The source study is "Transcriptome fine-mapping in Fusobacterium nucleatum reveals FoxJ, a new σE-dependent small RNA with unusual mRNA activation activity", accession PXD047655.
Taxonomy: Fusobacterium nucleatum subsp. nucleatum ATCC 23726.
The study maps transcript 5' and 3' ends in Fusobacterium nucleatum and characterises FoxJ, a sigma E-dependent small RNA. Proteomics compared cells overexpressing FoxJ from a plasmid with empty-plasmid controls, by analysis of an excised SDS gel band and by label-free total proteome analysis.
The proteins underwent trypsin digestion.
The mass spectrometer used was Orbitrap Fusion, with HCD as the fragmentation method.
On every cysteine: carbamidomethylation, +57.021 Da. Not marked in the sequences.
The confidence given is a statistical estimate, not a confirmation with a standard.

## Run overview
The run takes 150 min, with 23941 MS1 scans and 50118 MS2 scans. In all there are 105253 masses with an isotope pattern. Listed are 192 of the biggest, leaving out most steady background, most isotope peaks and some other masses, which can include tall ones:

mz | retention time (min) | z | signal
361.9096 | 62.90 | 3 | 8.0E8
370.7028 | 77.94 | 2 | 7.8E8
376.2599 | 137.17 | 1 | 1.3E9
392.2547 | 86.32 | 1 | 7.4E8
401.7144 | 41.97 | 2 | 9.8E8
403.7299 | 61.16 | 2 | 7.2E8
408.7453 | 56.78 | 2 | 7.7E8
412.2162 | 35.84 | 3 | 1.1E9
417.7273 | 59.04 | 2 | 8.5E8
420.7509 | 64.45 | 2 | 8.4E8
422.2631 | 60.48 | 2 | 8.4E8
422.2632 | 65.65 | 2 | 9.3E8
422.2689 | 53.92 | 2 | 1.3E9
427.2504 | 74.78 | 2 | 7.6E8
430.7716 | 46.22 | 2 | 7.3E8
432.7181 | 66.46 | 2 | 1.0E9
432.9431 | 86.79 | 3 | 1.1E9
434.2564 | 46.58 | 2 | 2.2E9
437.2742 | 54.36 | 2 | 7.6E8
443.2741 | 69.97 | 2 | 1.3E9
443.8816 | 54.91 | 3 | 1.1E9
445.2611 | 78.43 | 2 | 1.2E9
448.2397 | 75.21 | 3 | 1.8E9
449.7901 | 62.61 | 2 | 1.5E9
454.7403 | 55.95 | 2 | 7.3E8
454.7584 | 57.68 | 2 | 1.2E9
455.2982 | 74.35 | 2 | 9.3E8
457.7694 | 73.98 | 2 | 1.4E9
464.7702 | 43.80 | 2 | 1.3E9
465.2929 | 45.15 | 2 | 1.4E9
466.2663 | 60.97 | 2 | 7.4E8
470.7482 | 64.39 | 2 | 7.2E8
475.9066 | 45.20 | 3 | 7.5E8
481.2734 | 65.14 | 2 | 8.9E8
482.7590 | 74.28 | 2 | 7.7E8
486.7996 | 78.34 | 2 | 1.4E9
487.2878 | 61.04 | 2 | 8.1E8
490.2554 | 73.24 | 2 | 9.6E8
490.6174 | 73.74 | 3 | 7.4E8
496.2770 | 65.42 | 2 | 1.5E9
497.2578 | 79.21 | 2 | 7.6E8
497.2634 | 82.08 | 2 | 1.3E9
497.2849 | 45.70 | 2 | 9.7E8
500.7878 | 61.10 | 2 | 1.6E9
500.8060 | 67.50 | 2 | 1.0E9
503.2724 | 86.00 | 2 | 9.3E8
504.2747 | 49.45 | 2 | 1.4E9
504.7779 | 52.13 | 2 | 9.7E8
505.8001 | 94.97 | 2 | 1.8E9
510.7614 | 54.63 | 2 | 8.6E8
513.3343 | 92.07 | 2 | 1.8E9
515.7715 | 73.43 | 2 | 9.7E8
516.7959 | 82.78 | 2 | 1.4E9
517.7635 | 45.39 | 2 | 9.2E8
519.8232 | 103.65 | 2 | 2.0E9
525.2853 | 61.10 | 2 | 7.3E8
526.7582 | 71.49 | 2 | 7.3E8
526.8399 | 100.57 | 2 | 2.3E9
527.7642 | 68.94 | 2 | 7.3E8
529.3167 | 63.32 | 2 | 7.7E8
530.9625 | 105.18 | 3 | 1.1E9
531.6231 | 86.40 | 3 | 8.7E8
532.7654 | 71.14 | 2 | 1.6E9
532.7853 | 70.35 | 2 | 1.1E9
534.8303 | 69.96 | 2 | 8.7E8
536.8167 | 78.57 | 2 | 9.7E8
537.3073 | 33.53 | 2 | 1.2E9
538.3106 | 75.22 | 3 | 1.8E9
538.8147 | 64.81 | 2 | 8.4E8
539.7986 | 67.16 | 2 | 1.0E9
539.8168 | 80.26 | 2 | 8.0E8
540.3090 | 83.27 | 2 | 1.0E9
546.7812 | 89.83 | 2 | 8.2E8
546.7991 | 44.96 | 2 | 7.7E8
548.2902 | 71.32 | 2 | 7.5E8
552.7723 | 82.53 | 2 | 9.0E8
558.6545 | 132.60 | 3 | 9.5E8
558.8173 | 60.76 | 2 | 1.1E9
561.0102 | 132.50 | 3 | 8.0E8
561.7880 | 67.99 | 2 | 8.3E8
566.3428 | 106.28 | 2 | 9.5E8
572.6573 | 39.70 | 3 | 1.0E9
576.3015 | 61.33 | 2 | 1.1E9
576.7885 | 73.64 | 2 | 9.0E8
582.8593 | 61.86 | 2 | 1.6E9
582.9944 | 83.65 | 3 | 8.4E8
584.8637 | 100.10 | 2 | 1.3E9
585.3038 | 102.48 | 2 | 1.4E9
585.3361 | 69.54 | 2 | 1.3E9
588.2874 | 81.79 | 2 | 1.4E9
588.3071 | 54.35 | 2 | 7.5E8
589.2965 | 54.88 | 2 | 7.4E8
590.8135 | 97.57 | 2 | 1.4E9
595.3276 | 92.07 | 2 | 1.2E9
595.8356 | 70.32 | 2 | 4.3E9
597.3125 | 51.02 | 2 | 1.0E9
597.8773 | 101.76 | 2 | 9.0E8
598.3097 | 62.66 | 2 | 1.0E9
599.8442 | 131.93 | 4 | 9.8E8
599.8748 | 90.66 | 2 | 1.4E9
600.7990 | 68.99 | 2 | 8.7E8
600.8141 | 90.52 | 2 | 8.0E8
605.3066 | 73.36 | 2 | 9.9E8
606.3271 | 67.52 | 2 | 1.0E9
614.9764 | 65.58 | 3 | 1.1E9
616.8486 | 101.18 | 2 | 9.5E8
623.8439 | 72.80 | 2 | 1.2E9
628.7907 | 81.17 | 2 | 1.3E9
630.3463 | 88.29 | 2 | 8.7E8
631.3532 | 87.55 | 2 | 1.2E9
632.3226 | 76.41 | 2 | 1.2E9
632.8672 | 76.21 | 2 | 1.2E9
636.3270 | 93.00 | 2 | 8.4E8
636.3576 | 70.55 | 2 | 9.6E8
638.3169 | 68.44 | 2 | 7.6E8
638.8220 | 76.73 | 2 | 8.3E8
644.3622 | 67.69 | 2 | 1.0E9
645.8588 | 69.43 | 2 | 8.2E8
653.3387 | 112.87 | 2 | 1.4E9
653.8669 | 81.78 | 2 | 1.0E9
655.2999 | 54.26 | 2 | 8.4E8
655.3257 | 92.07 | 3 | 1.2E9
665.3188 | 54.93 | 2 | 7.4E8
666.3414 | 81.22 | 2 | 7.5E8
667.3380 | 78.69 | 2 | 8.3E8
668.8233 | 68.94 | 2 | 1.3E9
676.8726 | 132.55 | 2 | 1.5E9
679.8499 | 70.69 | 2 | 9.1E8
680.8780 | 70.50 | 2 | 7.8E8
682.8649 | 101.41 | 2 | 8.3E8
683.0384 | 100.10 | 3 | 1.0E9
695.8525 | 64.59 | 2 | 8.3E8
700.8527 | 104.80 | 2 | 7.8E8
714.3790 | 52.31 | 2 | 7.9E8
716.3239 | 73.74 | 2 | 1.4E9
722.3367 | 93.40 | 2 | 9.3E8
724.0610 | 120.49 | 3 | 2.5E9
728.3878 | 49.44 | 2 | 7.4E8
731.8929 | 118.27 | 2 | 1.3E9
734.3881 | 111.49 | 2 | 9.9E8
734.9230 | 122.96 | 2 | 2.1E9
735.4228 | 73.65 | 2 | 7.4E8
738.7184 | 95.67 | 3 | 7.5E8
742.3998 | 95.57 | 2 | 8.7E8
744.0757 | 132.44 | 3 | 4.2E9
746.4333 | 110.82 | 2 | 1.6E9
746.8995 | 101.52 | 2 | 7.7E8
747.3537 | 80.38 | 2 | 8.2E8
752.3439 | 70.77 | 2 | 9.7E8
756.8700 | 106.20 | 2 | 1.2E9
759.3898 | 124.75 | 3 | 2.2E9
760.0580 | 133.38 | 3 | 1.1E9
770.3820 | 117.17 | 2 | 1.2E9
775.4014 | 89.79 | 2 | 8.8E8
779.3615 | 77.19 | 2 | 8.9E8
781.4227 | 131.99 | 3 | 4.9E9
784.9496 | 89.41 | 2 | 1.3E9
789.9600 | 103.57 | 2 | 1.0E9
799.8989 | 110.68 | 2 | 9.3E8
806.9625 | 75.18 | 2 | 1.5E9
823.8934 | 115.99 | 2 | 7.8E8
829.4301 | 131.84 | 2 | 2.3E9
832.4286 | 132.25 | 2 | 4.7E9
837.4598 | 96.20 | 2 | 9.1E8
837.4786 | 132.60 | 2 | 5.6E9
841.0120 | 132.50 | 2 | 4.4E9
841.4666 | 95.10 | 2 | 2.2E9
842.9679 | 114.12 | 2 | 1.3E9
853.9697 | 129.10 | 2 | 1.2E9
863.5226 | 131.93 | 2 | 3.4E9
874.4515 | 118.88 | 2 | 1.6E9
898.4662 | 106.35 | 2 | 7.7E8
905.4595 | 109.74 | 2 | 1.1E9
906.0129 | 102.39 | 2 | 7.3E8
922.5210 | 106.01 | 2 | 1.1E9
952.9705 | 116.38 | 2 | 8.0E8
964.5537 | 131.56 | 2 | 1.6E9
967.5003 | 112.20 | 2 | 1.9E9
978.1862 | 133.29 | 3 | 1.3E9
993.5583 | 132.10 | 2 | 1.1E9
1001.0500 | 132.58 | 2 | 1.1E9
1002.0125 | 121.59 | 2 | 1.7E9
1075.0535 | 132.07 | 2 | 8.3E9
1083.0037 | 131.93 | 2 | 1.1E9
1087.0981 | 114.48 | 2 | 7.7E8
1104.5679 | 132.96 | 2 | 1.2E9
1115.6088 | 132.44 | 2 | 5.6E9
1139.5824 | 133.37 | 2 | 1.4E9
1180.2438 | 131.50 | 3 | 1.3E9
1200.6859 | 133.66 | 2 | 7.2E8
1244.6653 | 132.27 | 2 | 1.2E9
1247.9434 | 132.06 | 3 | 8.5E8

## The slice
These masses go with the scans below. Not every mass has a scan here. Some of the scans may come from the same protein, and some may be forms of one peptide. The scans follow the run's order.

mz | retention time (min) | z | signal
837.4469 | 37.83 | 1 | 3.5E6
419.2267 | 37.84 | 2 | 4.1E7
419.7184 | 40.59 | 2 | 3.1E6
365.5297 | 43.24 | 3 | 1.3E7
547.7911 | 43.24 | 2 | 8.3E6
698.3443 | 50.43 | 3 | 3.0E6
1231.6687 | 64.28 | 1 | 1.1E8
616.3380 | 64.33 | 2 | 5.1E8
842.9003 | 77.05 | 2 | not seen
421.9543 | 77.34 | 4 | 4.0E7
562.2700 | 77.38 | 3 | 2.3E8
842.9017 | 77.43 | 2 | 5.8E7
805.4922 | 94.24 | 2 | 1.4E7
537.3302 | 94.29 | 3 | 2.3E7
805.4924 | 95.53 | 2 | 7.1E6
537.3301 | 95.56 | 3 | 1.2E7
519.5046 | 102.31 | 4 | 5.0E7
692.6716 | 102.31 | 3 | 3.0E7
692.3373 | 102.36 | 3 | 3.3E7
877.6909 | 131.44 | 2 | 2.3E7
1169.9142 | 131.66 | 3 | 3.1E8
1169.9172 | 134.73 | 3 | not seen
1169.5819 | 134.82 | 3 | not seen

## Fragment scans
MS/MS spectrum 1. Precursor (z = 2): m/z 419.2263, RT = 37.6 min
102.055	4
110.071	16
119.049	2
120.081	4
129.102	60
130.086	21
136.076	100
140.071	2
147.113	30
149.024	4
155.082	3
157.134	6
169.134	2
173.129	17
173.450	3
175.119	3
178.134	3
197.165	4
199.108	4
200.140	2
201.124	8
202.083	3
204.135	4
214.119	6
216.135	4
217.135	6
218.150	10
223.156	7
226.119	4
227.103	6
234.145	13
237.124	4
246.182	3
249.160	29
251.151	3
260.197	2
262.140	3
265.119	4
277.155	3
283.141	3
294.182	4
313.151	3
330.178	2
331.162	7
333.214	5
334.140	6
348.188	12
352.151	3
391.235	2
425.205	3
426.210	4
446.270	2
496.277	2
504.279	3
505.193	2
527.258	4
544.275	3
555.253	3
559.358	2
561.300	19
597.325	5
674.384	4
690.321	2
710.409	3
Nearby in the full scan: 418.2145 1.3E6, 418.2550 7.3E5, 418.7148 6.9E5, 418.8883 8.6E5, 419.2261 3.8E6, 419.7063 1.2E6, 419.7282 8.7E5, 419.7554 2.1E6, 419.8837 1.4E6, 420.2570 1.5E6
Likeliest peptide: YLGGVNSK - confident
From: Enolase (eno, Q8RI55)
Labelled peaks:
y1-H2O: 129.102
y1-NH3: 130.086
immonium Y: 136.076
y1: 147.113
NS internal: 202.083
VN internal: 214.119
y2-H2O: 216.135
y2: 234.145
a2: 249.160
b2: 277.155
y3-H2O: 330.178
y3-NH3: 331.162
y3: 348.188
y5: 504.279
y6-NH3: 544.275
y6: 561.300
y7: 674.384
Probably mixed in: KITYSVK, charge 2, m/z 419.76; its peaks: y2 246.182, y3 333.214, y4 496.277, y5 597.325, y6 710.409

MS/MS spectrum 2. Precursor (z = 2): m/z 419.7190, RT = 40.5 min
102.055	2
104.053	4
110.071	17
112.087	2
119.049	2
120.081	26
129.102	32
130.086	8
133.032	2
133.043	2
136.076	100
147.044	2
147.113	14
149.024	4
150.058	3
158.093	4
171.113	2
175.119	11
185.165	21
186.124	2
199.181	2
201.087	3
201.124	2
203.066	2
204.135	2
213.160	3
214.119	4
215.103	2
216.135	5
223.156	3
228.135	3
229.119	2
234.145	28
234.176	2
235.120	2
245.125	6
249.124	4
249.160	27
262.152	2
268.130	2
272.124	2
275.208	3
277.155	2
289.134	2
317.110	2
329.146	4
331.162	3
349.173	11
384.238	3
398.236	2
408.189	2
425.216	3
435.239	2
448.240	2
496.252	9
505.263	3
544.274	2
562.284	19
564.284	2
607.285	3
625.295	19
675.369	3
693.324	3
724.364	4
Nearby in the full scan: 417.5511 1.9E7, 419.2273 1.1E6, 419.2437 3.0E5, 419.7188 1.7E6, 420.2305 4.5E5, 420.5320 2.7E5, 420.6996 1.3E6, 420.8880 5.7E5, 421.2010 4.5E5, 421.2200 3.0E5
Compared with scan 1, this peptide measures about 0.99 Da heavier. Shared peaks include scan 1's b2, y1 and y2. Moved by the same mass: that scan's y3 to 349.173, y5 to 505.263, y6 to 562.284, y7 to 675.369.
Likeliest peptide: YLGGVN[Deamidated]SK - confident
From: Enolase (eno, Q8RI55)
Labelled peaks:
y1-H2O: 129.102
y1-NH3: 130.086
immonium Y: 136.076
y1: 147.113
LG internal: 171.113
N[Deamidated]S internal: 203.066
GGV internal: 214.119
VN[Deamidated] internal: 215.103
y2-H2O: 216.135
LGG internal: 228.135
y2: 234.145
a2: 249.160
GVN[Deamidated] internal: 272.124
b2: 277.155
GGVN[Deamidated] internal: 329.146
y3-H2O: 331.162
y3: 349.173
y4: 448.240
y5: 505.263
y6-H2O: 544.274
y6: 562.284
y7: 675.369

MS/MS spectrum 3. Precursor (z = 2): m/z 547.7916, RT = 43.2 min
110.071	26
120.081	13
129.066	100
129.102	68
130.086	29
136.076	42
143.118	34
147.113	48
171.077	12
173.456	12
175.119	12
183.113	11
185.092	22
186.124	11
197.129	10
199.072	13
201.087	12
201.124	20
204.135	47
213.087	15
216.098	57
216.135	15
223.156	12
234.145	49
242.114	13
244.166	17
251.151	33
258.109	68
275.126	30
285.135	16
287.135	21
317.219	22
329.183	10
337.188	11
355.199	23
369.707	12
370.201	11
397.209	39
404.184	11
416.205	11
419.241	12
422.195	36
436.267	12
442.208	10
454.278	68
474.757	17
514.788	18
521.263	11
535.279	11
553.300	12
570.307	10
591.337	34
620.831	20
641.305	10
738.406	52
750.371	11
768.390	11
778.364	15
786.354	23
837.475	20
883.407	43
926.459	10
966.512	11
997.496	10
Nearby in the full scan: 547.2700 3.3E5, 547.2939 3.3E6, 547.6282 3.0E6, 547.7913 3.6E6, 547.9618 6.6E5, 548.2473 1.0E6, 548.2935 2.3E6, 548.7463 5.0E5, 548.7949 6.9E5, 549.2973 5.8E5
Likeliest peptide: GAEVFHHLGK - confident
From: Enolase (eno, Q8RI55)
Labelled peaks:
immonium H: 110.071
immonium F: 120.081
b2: 129.066
y1-H2O: 129.102
y1-NH3: 130.086
y1: 147.113
y2-H2O: 186.124
y2: 204.135
b3: 258.109
y3: 317.219
y6 2+: 369.707
y7 2+: 419.241
FHH internal: 422.195
y4-H2O: 436.267
y4: 454.278
y8-H2O 2+: 474.757
VFHH internal: 521.263
FHHL internal: 535.279
y5: 591.337
b6: 641.305
y6: 738.406
a7: 750.371
b7: 778.364
y7: 837.475
y8: 966.512

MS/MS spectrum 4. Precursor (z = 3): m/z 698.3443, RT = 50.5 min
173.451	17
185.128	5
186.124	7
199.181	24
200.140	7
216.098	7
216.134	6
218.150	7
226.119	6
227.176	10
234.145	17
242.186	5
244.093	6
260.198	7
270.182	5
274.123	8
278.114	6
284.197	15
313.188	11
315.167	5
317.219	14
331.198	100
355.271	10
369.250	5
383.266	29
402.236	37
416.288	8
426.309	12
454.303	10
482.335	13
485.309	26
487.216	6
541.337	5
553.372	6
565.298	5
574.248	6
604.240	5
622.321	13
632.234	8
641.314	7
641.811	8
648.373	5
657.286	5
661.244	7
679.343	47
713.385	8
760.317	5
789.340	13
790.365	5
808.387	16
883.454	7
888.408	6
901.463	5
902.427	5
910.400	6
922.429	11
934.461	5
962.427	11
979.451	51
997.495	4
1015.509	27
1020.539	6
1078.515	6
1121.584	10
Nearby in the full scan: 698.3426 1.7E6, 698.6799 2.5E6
Likeliest peptide: ILKAN[Deamidated]GDSTNVGNEGGYAPSK - confident
From: Enolase (eno, Q8RI55)
Labelled peaks:
a2: 199.181
KA internal: 200.140
TN internal: 216.098
y2-H2O: 216.134
b2: 227.176
y2: 234.145
LK internal: 242.186
NE internal: 244.093
GGY internal: 278.114
y3-H2O: 313.188
KAN[Deamidated] internal: 315.167
y3: 331.198
b3: 355.271
y4: 402.236
b4: 426.309
b5: 541.337
y5: 565.298
y6: 622.321
y7: 679.343
b7: 713.385
y8: 808.387
b9-H2O: 883.454
b9: 901.463
y9: 922.429
y10-NH3: 962.427
y10: 979.451
b10-H2O: 997.495
b10: 1015.509
y11: 1078.515

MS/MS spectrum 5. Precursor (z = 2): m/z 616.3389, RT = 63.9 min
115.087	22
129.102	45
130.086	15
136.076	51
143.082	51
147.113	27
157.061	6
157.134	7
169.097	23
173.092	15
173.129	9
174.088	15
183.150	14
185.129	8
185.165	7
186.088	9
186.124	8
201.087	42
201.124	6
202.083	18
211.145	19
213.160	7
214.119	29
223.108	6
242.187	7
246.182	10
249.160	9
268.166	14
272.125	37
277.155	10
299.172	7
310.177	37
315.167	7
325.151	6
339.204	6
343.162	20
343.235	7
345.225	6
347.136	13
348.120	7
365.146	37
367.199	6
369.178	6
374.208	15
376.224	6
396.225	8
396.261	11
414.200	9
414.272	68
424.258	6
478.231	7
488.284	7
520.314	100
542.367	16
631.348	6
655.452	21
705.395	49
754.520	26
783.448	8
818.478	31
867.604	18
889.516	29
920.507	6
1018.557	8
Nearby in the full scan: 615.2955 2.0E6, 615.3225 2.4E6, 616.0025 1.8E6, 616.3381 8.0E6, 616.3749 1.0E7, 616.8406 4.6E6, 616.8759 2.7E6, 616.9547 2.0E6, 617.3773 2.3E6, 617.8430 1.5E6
Likeliest peptide: AAAEALGQPLYK - confident
From: Enolase (eno, Q8RI55)
Labelled peaks:
a2: 115.087
y1-H2O: 129.102
y1-NH3: 130.086
immonium Y: 136.076
b2: 143.082
y1: 147.113
AL-CO internal: 157.134
AE-CO internal: 173.092
PL-CO internal: 183.150
AL internal: 185.129
GQ internal: 186.088
a3: 186.124
AE internal: 201.087
PL internal: 211.145
b3: 214.119
LY-CO internal: 249.160
AAE internal: 272.125
LY internal: 277.155
LGQ internal: 299.172
y2: 310.177
a4: 315.167
b4-H2O: 325.151
QPL internal: 339.204
b4: 343.162
PLY internal: 374.208
LGQP internal: 396.225
b5: 414.200
y4: 520.314
y5-NH3: 631.348
y6: 705.395
y7: 818.478
y8: 889.516
y9: 1018.557
Probably mixed in: NSYLVIKPAVK, charge 2, m/z 616.38; its peaks: b2 202.083, y2 246.182, b3 365.146, y4 414.272, b4 478.231, y5 542.367, y6 655.452, y7 754.520, y8 867.604

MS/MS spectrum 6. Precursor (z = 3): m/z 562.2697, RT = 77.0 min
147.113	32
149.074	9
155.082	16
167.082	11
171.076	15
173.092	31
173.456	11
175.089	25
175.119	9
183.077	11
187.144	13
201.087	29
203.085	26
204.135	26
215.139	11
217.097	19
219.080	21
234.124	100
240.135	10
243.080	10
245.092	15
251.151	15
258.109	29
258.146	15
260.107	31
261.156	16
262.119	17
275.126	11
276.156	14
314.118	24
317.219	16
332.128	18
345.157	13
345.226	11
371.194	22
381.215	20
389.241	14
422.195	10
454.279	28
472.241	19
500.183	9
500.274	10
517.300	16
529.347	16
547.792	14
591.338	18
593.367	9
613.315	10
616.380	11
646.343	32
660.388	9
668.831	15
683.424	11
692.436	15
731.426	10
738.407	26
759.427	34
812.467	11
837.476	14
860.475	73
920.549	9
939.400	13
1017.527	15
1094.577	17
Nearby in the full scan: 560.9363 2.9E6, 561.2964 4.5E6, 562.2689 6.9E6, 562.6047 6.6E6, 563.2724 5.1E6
Against scan 3, this peptide measures about 590.22 Da heavier. Recurring here: that scan's y1, y2, y3, y4, y5, y6 and y7.
Likeliest peptide: EAMQMGAEVFHHLGK - confident
From: Enolase (eno, Q8RI55)
Labelled peaks:
y1: 147.113
a2: 173.092
b2-H2O: 183.077
b2: 201.087
y2: 204.135
GAE internal: 258.109
MGA internal: 260.107
b3-H2O: 314.118
y3: 317.219
b3: 332.128
FHH internal: 422.195
y4: 454.279
y10 2+: 547.792
y5: 591.338
y11 2+: 613.315
y12-NH3 2+: 668.831
y6: 738.407
y7: 837.476
y10: 1094.577
Probably mixed in: NFTLEQIEK, charge 2, m/z 561.30; its peaks: b2 262.119, y2 276.156, y3 389.241, y4 517.300, y5 646.343, y6 759.427, y7 860.475

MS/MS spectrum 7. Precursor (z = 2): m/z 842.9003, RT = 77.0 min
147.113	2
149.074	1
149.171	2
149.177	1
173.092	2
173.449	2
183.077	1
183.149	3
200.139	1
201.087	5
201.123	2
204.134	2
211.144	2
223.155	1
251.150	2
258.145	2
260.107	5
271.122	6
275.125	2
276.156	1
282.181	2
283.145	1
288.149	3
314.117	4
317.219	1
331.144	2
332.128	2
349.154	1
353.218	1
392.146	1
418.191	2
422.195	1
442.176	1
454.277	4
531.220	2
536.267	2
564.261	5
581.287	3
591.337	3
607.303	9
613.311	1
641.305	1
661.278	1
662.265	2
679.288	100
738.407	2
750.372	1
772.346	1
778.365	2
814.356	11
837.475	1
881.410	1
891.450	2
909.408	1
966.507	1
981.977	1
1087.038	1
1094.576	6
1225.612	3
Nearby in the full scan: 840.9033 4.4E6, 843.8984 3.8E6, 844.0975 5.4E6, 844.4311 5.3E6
The same neutral mass as scan 6, in a different charge state and at about the same time. Recurring here: scan 6's y2, y3, y4, y5, y6, y7, y10 and y11 2+.
Likeliest peptide: EAMQMGAEVFHHLGK - confident
From: Enolase (eno, Q8RI55)
Labelled peaks:
y1: 147.113
a2: 173.092
b2-H2O: 183.077
b2: 201.087
y2: 204.134
b3-H2O: 314.117
y3: 317.219
b3: 332.128
b4-H2O: 442.176
y4: 454.277
y5: 591.337
y11 2+: 613.311
y6: 738.407
y7: 837.475
y8: 966.507
y10: 1094.576
y11: 1225.612

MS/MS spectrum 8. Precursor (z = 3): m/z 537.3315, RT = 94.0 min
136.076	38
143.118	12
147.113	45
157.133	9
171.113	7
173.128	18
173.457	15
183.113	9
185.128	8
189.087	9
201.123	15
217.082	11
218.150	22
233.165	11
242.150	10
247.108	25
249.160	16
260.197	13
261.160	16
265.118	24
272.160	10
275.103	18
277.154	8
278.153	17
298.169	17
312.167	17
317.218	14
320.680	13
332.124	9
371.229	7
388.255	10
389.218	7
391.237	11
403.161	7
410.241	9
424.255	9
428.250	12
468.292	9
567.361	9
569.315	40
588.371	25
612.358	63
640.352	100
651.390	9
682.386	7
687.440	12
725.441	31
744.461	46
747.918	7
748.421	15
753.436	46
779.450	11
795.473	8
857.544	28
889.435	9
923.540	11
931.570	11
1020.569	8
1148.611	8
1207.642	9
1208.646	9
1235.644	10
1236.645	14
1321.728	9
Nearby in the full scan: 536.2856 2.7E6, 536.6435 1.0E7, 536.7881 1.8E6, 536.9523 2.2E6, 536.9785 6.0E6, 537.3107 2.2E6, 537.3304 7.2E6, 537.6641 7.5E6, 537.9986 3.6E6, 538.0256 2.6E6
Likeliest peptide: GRLGANAILGVSLAVAK - confident
From: Enolase (eno, Q8RI55)
Labelled peaks:
LG-CO internal: 143.118
y1: 147.113
AI-CO internal: 157.133
LG internal: 171.113
AI internal: 185.128
y2-NH3: 201.123
y2: 218.150
LGA internal: 242.150
SLA internal: 272.160
b7-NH3 2+: 312.167
y3: 317.218
b7 2+: 320.680
y4-NH3: 371.229
y4: 388.255
b6: 569.315
y6: 588.371
a7: 612.358
b7: 640.352
y7: 687.440
a8: 725.441
y8: 744.461
b8: 753.436
y9: 857.544
b10: 923.540

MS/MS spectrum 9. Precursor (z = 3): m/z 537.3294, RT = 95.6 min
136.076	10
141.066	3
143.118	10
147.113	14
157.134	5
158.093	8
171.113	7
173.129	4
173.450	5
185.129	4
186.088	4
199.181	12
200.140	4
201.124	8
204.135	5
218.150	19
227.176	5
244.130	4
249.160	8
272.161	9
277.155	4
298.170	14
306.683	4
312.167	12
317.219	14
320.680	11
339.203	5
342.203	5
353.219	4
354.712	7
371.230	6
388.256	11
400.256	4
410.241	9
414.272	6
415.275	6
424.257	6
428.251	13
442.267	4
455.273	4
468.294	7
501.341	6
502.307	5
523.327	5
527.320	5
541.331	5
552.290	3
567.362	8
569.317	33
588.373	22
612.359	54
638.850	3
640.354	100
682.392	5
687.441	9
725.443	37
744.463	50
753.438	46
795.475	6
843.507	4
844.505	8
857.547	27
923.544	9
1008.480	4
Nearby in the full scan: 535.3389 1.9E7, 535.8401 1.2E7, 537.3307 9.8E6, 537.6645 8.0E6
The same precursor as scan 8, but 2 min later. Shared peaks include that scan's y1, y2, y3, y4, y6, y7, y8 and y9.
Likeliest peptide: GRLGANAILGVSLAVAK - confident
From: Enolase (eno, Q8RI55)
Labelled peaks:
LG-CO internal: 143.118
y1: 147.113
AI-CO internal: 157.134
AN-CO internal: 158.093
LG internal: 171.113
AI internal: 185.129
AN internal: 186.088
IL-CO internal: 199.181
y2-H2O: 200.140
y2-NH3: 201.124
y2: 218.150
IL internal: 227.176
GVS internal: 244.130
SLA internal: 272.161
b7-NH3 2+: 312.167
y3: 317.219
b7 2+: 320.680
y4-NH3: 371.230
y4: 388.256
b5: 455.273
y5: 501.341
b6-NH3: 552.290
b6: 569.317
y6: 588.373
a7: 612.359
b7: 640.354
y7: 687.441
a8: 725.443
y8: 744.463
b8: 753.438
y9: 857.547
b10: 923.544

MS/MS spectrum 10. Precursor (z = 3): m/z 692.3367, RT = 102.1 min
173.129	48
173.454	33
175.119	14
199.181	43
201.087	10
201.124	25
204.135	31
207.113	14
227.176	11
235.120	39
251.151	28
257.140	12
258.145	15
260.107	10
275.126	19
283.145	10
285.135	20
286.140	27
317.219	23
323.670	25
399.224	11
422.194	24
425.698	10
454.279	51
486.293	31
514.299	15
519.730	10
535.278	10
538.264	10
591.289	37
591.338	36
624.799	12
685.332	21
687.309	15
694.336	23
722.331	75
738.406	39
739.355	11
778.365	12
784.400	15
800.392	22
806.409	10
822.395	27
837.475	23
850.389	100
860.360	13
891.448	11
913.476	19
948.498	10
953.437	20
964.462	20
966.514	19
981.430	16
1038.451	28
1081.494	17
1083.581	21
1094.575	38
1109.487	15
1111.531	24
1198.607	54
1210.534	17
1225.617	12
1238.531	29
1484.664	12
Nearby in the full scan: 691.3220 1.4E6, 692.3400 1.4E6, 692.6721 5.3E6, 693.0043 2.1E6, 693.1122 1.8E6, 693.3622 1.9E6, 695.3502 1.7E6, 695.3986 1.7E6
Relative to scan 6, this peptide measures about 390.20 Da heavier. The peaks in common include scan 6's y2, y3, y4, y5, y6, y7 and y10. Moved by the same mass: scan 6's b2 to 591.289 (b5 here), b3 to 722.331 (b6 here).
Likeliest peptide: SFREAMQMGAEVFHHLGK - confident
From: Enolase (eno, Q8RI55)
Labelled peaks:
EA internal: 201.087
y2: 204.135
a2: 207.113
HL internal: 251.151
FH-CO internal: 257.140
MQ internal: 260.107
HH internal: 275.126
FH internal: 285.135
y3: 317.219
FHH internal: 422.194
b7 2+: 425.698
y4: 454.279
b9 2+: 519.730
FHHL internal: 535.278
b5: 591.289
y5: 591.338
a6: 694.336
b6: 722.331
y6: 738.406
a7: 822.395
y7: 837.475
b7: 850.389
y8-H2O: 948.498
a8: 953.437
y8: 966.514
b8: 981.430
b9: 1038.451
a10: 1081.494
y10: 1094.575
b10: 1109.487
a11: 1210.534
y11: 1225.617
b11: 1238.531
b13: 1484.664
Probably mixed in: LLDGLILSGGRDVDPHFYGEEPLEK, charge 4, m/z 693.11; its peaks: b2 227.176, b4 399.224, y4 486.293, y8 964.462, y9 1111.531

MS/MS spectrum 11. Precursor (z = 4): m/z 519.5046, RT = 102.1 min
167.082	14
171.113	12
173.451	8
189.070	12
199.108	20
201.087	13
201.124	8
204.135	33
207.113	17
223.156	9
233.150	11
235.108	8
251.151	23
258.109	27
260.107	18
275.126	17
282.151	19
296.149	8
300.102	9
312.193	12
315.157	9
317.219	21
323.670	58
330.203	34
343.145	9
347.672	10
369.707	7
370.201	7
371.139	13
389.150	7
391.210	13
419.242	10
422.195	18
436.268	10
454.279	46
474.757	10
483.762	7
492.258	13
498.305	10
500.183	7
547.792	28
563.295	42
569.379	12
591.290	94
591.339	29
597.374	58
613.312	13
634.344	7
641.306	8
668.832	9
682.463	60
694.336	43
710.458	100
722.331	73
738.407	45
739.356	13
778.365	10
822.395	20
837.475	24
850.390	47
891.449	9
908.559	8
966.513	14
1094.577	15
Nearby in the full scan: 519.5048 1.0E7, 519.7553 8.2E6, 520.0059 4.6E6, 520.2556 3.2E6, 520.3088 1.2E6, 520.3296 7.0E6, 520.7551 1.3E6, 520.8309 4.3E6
Same neutral mass as scan 10, in a different charge state and at about the same time. Shared peaks include scan 10's y2, y3, y4, y5, y6, y7, y8 and y10.
Likeliest peptide: SFREAMQMGAEVFHHLGK - confident
From: Enolase (eno, Q8RI55)
Labelled peaks:
LG internal: 171.113
MG internal: 189.070
EA internal: 201.087
y2: 204.135
a2: 207.113
HL-CO internal: 223.156
b2: 235.108
HL internal: 251.151
GAE internal: 258.109
MQ internal: 260.107
HH internal: 275.126
b5 2+: 296.149
y3: 317.219
y6 2+: 369.707
MGAE internal: 389.150
b3: 391.210
y7 2+: 419.242
FHH internal: 422.195
y4-H2O: 436.268
y4: 454.279
y8-H2O 2+: 474.757
y8 2+: 483.762
y10 2+: 547.792
a5: 563.295
b5: 591.290
y5: 591.339
y11 2+: 613.312
y12-NH3 2+: 668.832
a6: 694.336
b6: 722.331
y6: 738.407
a7: 822.395
y7: 837.475
b7: 850.390
y8: 966.513
y10: 1094.577
Probably mixed in: RVEIVIPTI, charge 2, m/z 520.33; its peaks: y2 233.150, y3 330.203, b4 498.305, b5 597.374, b6 710.458, b8 908.559

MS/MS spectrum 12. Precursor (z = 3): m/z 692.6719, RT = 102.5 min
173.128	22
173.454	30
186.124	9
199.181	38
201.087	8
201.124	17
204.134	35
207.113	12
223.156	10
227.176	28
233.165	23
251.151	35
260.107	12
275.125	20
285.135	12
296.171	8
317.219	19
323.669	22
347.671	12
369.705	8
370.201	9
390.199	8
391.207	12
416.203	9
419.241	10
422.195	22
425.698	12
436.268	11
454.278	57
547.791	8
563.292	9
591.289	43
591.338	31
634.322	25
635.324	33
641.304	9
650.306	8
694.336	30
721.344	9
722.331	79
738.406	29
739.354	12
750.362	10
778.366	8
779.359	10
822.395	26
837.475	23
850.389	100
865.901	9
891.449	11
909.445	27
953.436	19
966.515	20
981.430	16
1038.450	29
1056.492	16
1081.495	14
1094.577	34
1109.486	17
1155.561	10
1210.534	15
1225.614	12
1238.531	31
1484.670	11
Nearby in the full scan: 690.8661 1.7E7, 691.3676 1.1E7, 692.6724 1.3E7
Likeliest peptide: SFREAMQMGAEVFHHLGK with an M+1 precursor - confident
From: Enolase (eno, Q8RI55)
Labelled peaks:
y2-H2O: 186.124
EA internal: 201.087
y2: 204.134
a2: 207.113
HL-CO internal: 223.156
HL internal: 251.151
MQ internal: 260.107
HH internal: 275.125
FH internal: 285.135
y5 2+: 296.171
y3: 317.219
y6 2+: 369.705
b3: 391.207
y7 2+: 419.241
FHH internal: 422.195
b7 2+: 425.698
y4-H2O: 436.268
y4: 454.278
y10 2+: 547.791
a5: 563.292
b5: 591.289
y5: 591.338
a6: 694.336
b6: 722.331
y6: 738.406
a7: 822.395
y7: 837.475
b7: 850.389
a8: 953.436
y8: 966.515
b8: 981.430
b9: 1038.450
a10: 1081.495
y10: 1094.577
b10: 1109.486
a11: 1210.534
y11: 1225.614
b11: 1238.531
b13: 1484.670

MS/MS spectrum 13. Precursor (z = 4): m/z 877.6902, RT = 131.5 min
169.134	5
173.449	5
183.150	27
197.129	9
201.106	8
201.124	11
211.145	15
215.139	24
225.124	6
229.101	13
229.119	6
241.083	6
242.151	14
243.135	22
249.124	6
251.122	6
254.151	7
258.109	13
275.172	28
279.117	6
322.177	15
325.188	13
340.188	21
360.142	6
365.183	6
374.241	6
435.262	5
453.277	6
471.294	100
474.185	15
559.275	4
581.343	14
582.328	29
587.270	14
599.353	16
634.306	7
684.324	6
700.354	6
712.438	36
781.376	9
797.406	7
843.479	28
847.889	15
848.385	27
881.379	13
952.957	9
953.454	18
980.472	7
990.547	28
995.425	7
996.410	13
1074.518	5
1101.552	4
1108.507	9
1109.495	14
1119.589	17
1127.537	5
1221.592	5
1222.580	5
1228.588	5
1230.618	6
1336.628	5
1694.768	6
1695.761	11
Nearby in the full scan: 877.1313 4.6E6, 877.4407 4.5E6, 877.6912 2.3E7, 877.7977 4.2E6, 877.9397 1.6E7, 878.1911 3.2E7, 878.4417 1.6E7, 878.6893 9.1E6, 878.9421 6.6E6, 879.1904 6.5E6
Likeliest peptide: ELPLPMMNILN[Deamidated]GGAHADSAVDLQEFMIQPVGAK - leaning; or ELPLPMMN[Deamidated]ILNGGAHADSAVDLQEFMIQPVGAK - doubtful
From: Enolase (eno, Q8RI55)
Labelled peaks, assuming the first:
PV-CO internal: 169.134
LP-CO internal: 183.150
PV internal: 197.129
PM-CO internal: 201.106
y2-NH3: 201.124
LP internal: 211.145
a2: 215.139
b2-H2O: 225.124
PM internal: 229.101
LN[Deamidated] internal: 229.119
LQ internal: 242.151
b2: 243.135
FM-CO internal: 251.122
PVG internal: 254.151
QE internal: 258.109
y3: 275.172
FM internal: 279.117
b3-H2O: 322.177
QPV internal: 325.188
b3: 340.188
PMM internal: 360.142
y4: 374.241
b4-H2O: 435.262
b4: 453.277
y5: 471.294
PMMN internal: 474.185
y6-NH3: 582.328
PMMNI internal: 587.270
y6: 599.353
PLPMMN internal: 684.324
PMMNIL internal: 700.354
y7: 712.438
y8: 843.479
y9: 990.547
b21 2+: 1074.518
y10: 1119.589
y11-NH3: 1230.618

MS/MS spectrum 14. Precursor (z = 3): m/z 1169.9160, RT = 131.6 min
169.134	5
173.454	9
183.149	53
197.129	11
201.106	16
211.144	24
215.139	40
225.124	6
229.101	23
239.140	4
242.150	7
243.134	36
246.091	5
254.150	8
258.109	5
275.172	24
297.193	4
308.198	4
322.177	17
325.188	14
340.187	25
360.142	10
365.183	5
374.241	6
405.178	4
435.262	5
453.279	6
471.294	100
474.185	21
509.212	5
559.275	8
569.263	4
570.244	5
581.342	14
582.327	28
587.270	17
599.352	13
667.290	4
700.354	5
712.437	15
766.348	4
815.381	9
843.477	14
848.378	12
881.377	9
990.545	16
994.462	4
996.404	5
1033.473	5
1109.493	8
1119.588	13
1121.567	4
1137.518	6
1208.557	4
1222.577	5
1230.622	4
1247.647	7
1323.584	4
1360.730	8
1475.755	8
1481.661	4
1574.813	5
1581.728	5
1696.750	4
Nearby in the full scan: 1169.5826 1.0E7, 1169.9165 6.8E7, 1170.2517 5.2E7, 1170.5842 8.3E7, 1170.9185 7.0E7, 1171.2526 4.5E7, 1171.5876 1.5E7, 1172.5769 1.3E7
Likeliest peptide: ELPLPMMNILN[Deamidated]GGAHADSAVDLQEFMIQPVGAK - tentative; or ELPLPMMN[Deamidated]ILNGGAHADSAVDLQEFMIQPVGAK - doubtful
From: Enolase (eno, Q8RI55), if the peptide is right
Labelled peaks, assuming the first:
PV-CO internal: 169.134
LP-CO internal: 183.149
PV internal: 197.129
PM-CO internal: 201.106
LP internal: 211.144
a2: 215.139
b2-H2O: 225.124
PM internal: 229.101
LQ internal: 242.150
b2: 243.134
MN internal: 246.091
PVG internal: 254.150
QE internal: 258.109
y3: 275.172
PLP internal: 308.198
b3-H2O: 322.177
QPV internal: 325.188
b3: 340.187
PMM internal: 360.142
y4: 374.241
QEF internal: 405.178
b4-H2O: 435.262
y5: 471.294
PMMN internal: 474.185
y6-NH3: 582.327
PMMNI internal: 587.270
y6: 599.352
PMMNIL internal: 700.354
y7: 712.437
y8: 843.477
y9: 990.545
y10: 1119.588
y11-NH3: 1230.622
y11: 1247.647
y12: 1360.730
y13: 1475.755

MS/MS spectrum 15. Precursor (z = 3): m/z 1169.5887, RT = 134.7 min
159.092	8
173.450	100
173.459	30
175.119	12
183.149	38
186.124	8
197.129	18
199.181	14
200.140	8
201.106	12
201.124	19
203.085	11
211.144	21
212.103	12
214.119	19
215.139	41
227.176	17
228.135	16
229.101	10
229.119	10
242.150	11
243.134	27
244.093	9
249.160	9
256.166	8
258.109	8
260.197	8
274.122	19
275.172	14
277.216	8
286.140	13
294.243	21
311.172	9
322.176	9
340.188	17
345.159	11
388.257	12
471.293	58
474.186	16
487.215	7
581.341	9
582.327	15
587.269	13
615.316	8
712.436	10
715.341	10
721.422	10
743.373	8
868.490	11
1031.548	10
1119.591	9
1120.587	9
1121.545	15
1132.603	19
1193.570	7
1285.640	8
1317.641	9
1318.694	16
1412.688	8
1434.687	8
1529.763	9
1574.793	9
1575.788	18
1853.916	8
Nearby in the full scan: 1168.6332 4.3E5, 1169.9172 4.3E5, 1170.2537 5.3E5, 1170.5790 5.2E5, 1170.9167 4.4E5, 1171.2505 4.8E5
Likeliest peptide: ELPLPMMNILNGGAHADSAVDLQEFMIQPVGAK - tentative
From: Enolase (eno, Q8RI55), if the peptide is right
Labelled peaks:
y2-H2O: 200.140
y2-NH3: 201.124
a2: 215.139
VGA internal: 228.135
b2: 243.134
y3: 275.172
AVD internal: 286.140
b3-H2O: 322.176
b3: 340.188
y5: 471.293
PMMN internal: 474.186
y6-NH3: 582.327
PMMNI internal: 587.269
y11-H2O 2+: 615.316
y7: 712.436
y10: 1119.591
y10 13C: 1120.587
y30-NH3 2+: 1575.788

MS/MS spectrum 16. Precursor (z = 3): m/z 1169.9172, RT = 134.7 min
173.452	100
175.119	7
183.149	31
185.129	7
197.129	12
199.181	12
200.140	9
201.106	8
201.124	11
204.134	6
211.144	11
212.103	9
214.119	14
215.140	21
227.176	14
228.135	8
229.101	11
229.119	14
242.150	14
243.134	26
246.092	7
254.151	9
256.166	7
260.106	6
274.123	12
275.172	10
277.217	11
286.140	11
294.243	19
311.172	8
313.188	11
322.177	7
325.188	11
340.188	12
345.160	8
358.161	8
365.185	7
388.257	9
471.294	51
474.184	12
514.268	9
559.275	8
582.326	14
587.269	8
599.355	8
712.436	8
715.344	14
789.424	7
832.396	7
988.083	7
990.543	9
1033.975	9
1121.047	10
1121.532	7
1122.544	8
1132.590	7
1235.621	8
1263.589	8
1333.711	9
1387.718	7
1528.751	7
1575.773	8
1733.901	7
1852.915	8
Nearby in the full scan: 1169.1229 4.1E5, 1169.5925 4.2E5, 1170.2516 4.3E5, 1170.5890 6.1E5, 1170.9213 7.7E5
Likeliest peptide: ELPLPMMNILN[Deamidated]GGAHADSAVDLQEFMIQPVGAK - leaning; or ELPLPMMN[Deamidated]ILNGGAHADSAVDLQEFMIQPVGAK - doubtful
From: Enolase (eno, Q8RI55)
Labelled peaks, assuming the first:
y2-H2O: 200.140
y2-NH3: 201.124
a2: 215.140
VGA internal: 228.135
b2: 243.134
PVG internal: 254.151
y3: 275.172
LN[Deamidated]G internal: 286.140
b3-H2O: 322.177
QPV internal: 325.188
b3: 340.188
y5: 471.294
PMMN internal: 474.184
y6-NH3: 582.326
PMMNI internal: 587.269
y6: 599.355
y7: 712.436
y9: 990.543
y22 2+: 1121.047
b22-NH3 2+: 1122.544
y30-H2O 2+: 1575.773

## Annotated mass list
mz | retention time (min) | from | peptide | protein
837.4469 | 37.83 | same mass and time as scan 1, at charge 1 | YLGGVNSK | eno
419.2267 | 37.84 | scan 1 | YLGGVNSK | eno
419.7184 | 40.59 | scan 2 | YLGGVN[Deamidated]SK | eno
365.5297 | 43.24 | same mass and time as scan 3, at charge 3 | GAEVFHHLGK | eno
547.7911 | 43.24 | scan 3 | GAEVFHHLGK | eno
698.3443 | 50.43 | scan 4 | ILKAN[Deamidated]GDSTNVGNEGGYAPSK | eno
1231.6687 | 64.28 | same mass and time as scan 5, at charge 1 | AAAEALGQPLYK | eno
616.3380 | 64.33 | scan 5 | AAAEALGQPLYK | eno
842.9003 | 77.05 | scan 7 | EAMQMGAEVFHHLGK | eno
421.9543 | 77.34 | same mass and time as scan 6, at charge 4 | EAMQMGAEVFHHLGK | eno
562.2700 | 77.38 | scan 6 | EAMQMGAEVFHHLGK | eno
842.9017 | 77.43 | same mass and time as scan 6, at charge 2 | EAMQMGAEVFHHLGK | eno
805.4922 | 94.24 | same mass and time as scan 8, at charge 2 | GRLGANAILGVSLAVAK | eno
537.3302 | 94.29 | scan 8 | GRLGANAILGVSLAVAK | eno
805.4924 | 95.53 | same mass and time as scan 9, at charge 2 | GRLGANAILGVSLAVAK | eno
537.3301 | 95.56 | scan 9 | GRLGANAILGVSLAVAK | eno
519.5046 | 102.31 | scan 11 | SFREAMQMGAEVFHHLGK | eno
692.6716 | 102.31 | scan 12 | SFREAMQMGAEVFHHLGK with an M+1 precursor | eno
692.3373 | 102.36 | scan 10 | SFREAMQMGAEVFHHLGK | eno
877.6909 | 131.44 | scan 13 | ELPLPMMNILN[Deamidated]GGAHADSAVDLQEFMIQPVGAK (uncertain) | eno
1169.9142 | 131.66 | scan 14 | ELPLPMMNILN[Deamidated]GGAHADSAVDLQEFMIQPVGAK (uncertain) | eno, if the peptide is right
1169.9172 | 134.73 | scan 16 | ELPLPMMNILN[Deamidated]GGAHADSAVDLQEFMIQPVGAK (site uncertain) | eno
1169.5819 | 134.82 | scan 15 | ELPLPMMNILNGGAHADSAVDLQEFMIQPVGAK (uncertain) | eno, if the peptide is right

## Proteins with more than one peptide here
- Scans 1, 2, 3, 4, 5, 6, 7, 8, 9, 10, 11, 12, 13 and 16: 8 peptides of Enolase (eno, Q8RI55). These scans cover residues 104-212 of its 434 residues. Scans 14 and 15 may belong here too.